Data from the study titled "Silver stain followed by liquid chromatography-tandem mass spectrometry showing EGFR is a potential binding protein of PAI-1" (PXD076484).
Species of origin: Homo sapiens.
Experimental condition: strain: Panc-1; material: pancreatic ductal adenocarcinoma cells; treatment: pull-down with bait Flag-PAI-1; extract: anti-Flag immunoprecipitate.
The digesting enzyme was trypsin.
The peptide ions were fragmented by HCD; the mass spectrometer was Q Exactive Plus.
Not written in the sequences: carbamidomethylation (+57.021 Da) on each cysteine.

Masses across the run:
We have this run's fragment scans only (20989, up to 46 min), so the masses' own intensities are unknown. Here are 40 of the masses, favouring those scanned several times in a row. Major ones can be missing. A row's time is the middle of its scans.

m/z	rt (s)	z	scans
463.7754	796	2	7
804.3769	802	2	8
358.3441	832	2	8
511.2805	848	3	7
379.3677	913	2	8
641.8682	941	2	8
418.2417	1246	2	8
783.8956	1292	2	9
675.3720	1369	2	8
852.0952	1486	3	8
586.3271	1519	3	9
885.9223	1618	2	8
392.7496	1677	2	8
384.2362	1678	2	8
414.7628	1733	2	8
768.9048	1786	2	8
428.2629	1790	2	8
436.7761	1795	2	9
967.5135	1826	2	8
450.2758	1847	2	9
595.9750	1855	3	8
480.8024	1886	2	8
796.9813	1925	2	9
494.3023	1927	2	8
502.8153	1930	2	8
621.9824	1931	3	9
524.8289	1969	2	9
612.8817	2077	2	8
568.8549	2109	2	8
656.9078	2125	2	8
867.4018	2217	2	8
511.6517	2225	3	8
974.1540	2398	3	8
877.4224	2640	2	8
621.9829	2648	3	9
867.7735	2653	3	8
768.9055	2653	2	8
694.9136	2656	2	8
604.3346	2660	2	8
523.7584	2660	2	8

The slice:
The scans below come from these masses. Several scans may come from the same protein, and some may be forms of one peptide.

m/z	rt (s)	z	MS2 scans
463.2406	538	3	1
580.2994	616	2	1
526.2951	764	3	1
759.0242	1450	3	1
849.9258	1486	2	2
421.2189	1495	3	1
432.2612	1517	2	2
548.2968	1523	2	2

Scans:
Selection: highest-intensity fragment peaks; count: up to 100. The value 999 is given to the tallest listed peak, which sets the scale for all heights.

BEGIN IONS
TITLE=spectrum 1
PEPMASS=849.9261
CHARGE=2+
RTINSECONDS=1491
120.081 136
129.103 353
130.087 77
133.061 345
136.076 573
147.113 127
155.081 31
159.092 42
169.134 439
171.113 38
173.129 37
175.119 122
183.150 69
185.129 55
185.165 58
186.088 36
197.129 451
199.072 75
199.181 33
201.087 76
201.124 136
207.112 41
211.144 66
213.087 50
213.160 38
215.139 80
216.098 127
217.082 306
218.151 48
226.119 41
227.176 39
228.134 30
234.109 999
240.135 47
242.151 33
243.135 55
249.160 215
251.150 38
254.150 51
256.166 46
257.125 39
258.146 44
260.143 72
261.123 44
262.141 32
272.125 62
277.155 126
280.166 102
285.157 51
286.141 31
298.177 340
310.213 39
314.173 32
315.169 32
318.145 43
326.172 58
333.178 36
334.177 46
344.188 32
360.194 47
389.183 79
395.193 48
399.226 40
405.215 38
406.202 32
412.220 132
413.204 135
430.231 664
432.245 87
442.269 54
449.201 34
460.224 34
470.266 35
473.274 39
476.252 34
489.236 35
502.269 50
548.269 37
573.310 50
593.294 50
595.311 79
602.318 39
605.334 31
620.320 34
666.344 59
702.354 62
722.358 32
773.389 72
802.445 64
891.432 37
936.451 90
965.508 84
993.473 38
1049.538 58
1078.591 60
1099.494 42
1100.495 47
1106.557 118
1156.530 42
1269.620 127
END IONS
Annotated peaks: nothing assigned
Assignment: unassigned

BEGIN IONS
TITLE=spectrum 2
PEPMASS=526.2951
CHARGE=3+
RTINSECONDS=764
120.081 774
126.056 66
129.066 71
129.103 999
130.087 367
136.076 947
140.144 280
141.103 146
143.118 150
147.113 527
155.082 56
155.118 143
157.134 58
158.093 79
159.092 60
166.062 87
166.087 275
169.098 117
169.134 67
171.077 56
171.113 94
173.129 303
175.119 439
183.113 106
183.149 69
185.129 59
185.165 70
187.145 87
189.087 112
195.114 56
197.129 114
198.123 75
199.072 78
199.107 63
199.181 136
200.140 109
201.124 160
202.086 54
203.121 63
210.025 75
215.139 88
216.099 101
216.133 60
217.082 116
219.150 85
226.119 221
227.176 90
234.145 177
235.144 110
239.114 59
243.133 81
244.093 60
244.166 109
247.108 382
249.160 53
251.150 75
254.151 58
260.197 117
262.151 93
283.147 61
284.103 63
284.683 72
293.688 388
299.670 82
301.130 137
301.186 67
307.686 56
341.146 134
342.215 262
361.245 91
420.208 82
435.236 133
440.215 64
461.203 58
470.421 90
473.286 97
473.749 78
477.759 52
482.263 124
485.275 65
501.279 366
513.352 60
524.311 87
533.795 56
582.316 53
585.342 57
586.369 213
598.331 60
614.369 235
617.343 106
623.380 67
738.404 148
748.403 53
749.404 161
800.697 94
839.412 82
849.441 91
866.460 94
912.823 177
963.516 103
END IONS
Annotated peaks: 129.103: y1-H2O, 130.087: y1-NH3, 136.076: Y immonium, 147.113: y1, 260.197: y2, 307.686: b5^2, 341.146: internal-PQD, 361.245: y3, 440.215: internal-PQDV, 473.286: a4, 473.749: y8-NH3^2, 477.759: b8^2, 482.263: y8^2, 501.279: b4, 524.311: y4, 586.369: a5, 614.369: b5, 623.380: y5, 738.404: y6, 849.441: y7-NH3, 866.460: y7, 963.516: y8
Assignment: RKSELPQDVYTIK - high, 99%
Protein: Serine/threonine-protein phosphatase 2A 56 kDa regulatory subunit delta isoform (PPP2R5D, Q14738)

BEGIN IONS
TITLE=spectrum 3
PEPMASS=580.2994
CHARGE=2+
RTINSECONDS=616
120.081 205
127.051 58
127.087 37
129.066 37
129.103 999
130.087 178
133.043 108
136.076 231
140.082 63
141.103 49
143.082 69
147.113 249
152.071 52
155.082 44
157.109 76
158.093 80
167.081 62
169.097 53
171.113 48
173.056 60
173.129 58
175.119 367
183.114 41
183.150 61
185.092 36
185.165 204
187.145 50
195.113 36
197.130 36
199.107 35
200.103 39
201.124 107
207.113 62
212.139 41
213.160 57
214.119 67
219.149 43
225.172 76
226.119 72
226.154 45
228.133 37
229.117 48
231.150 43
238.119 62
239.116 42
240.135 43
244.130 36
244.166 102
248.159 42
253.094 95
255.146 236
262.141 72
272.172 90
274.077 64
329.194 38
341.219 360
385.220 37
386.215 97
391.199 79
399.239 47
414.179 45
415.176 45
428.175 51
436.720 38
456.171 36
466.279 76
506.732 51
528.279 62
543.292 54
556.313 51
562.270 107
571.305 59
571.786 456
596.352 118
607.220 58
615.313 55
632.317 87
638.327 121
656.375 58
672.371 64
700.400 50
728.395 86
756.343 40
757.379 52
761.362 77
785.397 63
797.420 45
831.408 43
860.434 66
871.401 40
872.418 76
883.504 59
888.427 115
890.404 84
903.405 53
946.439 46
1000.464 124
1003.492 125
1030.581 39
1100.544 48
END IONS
Annotated peaks: 133.043: C(cam) immonium, 157.109: y1-H2O, 158.093: y1-NH3, 175.119: y1, 255.146: y2-NH3, 272.172: y2, 399.239: b3, 415.176: y3-NH3, 528.279: b4, 571.786: p-NH3^2, 615.313: b5, 632.317: y5, 700.400: a6, 728.395: b6, 761.362: y6, 860.434: a7, 871.401: b7-NH3, 888.427: b7, 890.404: y7, 1003.492: y8
Assignment: RLEESLCPR - high, 99%
Protein: E3 ubiquitin-protein ligase TRIM47 (TRIM47, Q96LD4)
Likely interfering peptide: KFNILGTHTK (2+, m/z 579.84): 147.113: y1, 248.159: y2, 385.220: y3, 543.292: y5, 656.375: y6, 883.504: y8

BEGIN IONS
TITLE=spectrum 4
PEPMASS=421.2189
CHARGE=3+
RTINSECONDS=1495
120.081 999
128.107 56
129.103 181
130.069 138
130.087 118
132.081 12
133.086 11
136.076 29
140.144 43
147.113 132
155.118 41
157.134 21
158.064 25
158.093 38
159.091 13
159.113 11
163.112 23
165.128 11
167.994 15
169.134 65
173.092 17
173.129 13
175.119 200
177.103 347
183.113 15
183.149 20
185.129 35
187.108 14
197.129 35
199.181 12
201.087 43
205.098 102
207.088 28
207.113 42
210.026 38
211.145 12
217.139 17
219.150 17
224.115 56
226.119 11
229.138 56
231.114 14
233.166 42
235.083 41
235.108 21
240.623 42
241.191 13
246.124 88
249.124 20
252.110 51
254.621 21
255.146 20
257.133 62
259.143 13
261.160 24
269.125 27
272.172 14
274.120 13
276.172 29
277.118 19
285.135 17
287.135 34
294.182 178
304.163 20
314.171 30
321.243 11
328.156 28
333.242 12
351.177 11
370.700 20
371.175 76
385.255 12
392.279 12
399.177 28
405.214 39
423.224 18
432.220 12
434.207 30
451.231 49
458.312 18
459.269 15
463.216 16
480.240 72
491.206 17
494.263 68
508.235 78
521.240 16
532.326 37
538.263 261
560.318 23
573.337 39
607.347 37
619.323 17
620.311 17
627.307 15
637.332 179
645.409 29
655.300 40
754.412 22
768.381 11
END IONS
Annotated peaks: 120.081: F immonium, 158.093: y1-NH3, 175.119: y1, 226.119: y3^2, 255.146: b3-H2O, 287.135: y2-NH3, 304.163: y2, 434.207: y3-NH3, 451.231: y3, 463.216: internal-VSFE, 521.240: y4-NH3, 538.263: y4, 619.323: y5-H2O, 620.311: y5-NH3, 637.332: y5
Assignment: SKGFGFVSFER selected as M+1 - medium, 80%; none of these - very low, 20%
Protein: Polyadenylate-binding protein 1 (PABPC1, P11940) (or a close relative), if the peptide is right

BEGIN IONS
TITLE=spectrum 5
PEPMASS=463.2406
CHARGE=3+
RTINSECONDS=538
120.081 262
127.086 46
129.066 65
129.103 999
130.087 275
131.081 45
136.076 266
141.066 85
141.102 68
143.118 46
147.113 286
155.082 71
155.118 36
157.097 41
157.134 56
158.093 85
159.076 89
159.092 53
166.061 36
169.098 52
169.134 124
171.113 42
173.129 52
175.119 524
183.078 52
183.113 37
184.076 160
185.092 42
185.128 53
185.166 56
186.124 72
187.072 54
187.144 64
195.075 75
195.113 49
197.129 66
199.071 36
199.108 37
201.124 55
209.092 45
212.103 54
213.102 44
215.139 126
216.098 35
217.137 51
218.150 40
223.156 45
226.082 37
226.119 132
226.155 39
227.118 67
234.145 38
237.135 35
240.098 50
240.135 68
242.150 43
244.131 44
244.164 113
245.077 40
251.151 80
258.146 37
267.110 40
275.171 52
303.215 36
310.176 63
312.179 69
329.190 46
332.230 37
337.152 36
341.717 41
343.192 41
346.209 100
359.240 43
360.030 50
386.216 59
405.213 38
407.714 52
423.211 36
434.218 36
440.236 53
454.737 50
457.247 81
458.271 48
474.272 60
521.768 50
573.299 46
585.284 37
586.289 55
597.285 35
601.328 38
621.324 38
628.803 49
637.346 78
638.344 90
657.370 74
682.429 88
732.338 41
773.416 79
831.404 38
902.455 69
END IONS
Annotated peaks: 129.103: y1-H2O, 130.087: y1-NH3, 147.113: y1, 201.124: y2-NH3, 215.139: a2, 218.150: y2, 258.146: y3-NH3, 275.171: y3, 346.209: y4, 457.247: y5-NH3, 474.272: y5, 573.299: y11^2, 597.285: b5-H2O, 628.803: y12-H2O^2, 773.416: y8, 902.455: y9
Assignment: LEDKEGEIQAGAK - high, 99%
Protein: Cytoplasmic dynein 1 intermediate chain 2 (DYNC1I2, Q13409)

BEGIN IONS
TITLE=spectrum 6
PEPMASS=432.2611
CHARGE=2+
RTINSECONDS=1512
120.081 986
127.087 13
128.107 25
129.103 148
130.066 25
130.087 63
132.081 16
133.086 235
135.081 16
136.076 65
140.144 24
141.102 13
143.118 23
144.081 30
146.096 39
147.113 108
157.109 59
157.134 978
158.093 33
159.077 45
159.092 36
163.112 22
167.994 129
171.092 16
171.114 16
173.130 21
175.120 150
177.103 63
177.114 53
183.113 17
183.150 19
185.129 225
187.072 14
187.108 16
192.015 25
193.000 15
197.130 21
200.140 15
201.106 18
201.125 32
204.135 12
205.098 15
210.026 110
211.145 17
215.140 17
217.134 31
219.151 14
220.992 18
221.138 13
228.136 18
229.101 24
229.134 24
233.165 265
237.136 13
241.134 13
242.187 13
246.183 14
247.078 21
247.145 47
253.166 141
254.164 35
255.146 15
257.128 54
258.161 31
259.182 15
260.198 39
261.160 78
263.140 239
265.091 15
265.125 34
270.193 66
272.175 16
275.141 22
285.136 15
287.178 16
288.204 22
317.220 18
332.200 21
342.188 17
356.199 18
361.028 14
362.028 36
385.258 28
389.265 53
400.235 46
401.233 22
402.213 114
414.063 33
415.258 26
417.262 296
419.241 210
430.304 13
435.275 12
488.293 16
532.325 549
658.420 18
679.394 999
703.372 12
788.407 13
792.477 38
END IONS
Annotated peaks: 120.081: F immonium, 157.134: a2, 185.129: b2, 233.165: internal-LF-CO, 254.164: internal-RP, 261.160: internal-LF, 263.140: y2, 270.193: internal-IR, 332.200: b3, 401.233: y3-H2O, 402.213: y3-NH3, 417.262: internal-FIR, 419.241: y3, 532.325: y4, 679.394: y5, 792.477: y6
Assignment: ALFIRPF - fairly high, 95%
Protein: ATP-binding cassette sub-family F member 2 (ABCF2, Q9UG63)

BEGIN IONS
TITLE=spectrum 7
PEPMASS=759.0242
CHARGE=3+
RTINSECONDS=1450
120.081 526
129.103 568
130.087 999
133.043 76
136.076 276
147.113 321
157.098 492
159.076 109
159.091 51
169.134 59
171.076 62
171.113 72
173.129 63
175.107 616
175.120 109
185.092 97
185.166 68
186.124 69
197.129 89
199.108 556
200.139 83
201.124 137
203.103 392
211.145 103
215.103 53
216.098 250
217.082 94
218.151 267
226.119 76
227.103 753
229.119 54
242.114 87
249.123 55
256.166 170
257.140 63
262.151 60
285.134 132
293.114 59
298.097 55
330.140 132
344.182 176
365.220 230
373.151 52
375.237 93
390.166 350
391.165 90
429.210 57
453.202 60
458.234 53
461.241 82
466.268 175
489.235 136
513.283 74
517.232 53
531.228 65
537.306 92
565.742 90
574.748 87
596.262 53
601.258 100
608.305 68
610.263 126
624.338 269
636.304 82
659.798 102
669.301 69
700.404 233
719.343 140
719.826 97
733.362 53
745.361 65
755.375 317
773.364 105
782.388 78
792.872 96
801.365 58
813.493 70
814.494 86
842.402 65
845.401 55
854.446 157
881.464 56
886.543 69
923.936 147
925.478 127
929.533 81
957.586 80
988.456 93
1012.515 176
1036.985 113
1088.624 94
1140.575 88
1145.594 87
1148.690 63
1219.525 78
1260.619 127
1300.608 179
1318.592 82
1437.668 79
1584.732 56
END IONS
Annotated peaks: 120.081: F immonium, 129.103: y1-H2O, 130.087: y1-NH3, 133.043: C(cam) immonium, 136.076: Y immonium, 147.113: y1, 159.076: internal-SA, 171.113: internal-AV, 175.107: a2, 185.092: b2-H2O, 199.108: internal-TP, 200.139: y2-H2O, 201.124: y2-NH3, 203.103: b2, 218.151: y2, 227.103: internal-PE, 249.123: internal-TF, 257.140: internal-FH-CO, 285.134: internal-FH, 293.114: internal-EY, 298.097: internal-HC, 365.220: y3, 390.166: internal-PEY, 391.165: internal-MSAT, 466.268: y4, 489.235: internal-PEYV, 537.306: y5, 624.338: y6, 636.304: internal-PEYVF, 719.343: y13^2, 755.375: y7, 792.872: y14^2, 842.402: y15^2, 854.446: y8, 923.936: y16^2, 925.478: y9, 988.456: y17^2, 1012.515: y10, 1036.985: y18^2, 1140.575: y11, 1300.608: y12, 1437.668: y13, 1584.732: y14
Assignment: TTPEYVFHCQSAVMSATFAK - high, 99%
Protein: Cytoplasmic dynein 1 intermediate chain 2 (DYNC1I2, Q13409)
Likely interfering peptide: SQNVMAAASIANIVK (2+, m/z 758.91): 216.098: b2, 330.140: b3, 429.210: b4, 773.364: b8, 886.543: y9

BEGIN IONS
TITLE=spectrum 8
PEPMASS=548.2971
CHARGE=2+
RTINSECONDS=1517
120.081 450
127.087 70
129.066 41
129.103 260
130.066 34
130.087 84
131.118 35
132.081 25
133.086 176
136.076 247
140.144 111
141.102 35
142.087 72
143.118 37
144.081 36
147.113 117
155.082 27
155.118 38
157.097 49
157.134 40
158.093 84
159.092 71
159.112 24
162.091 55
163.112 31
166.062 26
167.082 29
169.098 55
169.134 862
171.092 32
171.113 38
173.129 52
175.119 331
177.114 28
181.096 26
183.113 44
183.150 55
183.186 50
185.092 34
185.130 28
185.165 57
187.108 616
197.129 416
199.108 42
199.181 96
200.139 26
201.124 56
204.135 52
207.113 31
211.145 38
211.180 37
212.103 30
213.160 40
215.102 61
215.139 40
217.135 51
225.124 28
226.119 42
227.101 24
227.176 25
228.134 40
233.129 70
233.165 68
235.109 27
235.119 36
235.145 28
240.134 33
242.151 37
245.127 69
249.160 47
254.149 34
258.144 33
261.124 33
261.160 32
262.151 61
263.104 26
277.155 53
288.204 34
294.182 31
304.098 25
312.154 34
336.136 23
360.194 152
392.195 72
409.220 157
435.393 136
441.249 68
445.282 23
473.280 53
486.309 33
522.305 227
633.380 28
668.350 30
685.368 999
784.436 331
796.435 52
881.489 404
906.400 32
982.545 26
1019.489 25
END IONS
Annotated peaks: 120.081: F immonium, 136.076: Y immonium, 158.093: y1-NH3, 169.134: internal-VP-CO, 175.119: y1, 187.108: a2, 197.129: internal-VP, 207.113: internal-FS-CO, 215.102: b2, 233.165: internal-LF-CO, 235.109: internal-FS, 245.127: y2-NH3, 249.160: internal-YL-CO, 261.160: internal-LF, 262.151: y2, 277.155: internal-YL, 312.154: b3, 360.194: internal-PVY, 392.195: y3-NH3, 409.220: y3, 441.249: y7^2, 473.280: internal-PVYL, 522.305: y4, 685.368: y5, 784.436: y6, 881.489: y7
Assignment: DVPVYLFSR - high, 99%
Protein: Glucose 1,6-bisphosphate synthase (PGM2L1, Q6PCE3)

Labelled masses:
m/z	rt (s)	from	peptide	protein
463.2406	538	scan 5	LEDKEGEIQAGAK	DYNC1I2
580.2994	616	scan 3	RLEESLCPR	TRIM47
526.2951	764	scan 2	RKSELPQDVYTIK	PPP2R5D
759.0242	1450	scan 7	TTPEYVFHCQSAVMSATFAK	DYNC1I2
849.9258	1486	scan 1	unlabelled	-
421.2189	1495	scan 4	SKGFGFVSFER selected as M+1 (uncertain)	PABPC1 (or a close relative), if the peptide is right
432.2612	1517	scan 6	ALFIRPF	ABCF2
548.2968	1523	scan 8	DVPVYLFSR	PGM2L1

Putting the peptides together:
- Scans 5 and 7: 2 peptides of Cytoplasmic dynein 1 intermediate chain 2 (DYNC1I2, Q13409). These scans cover residues 252-264 and 323-342 of its 638 residues.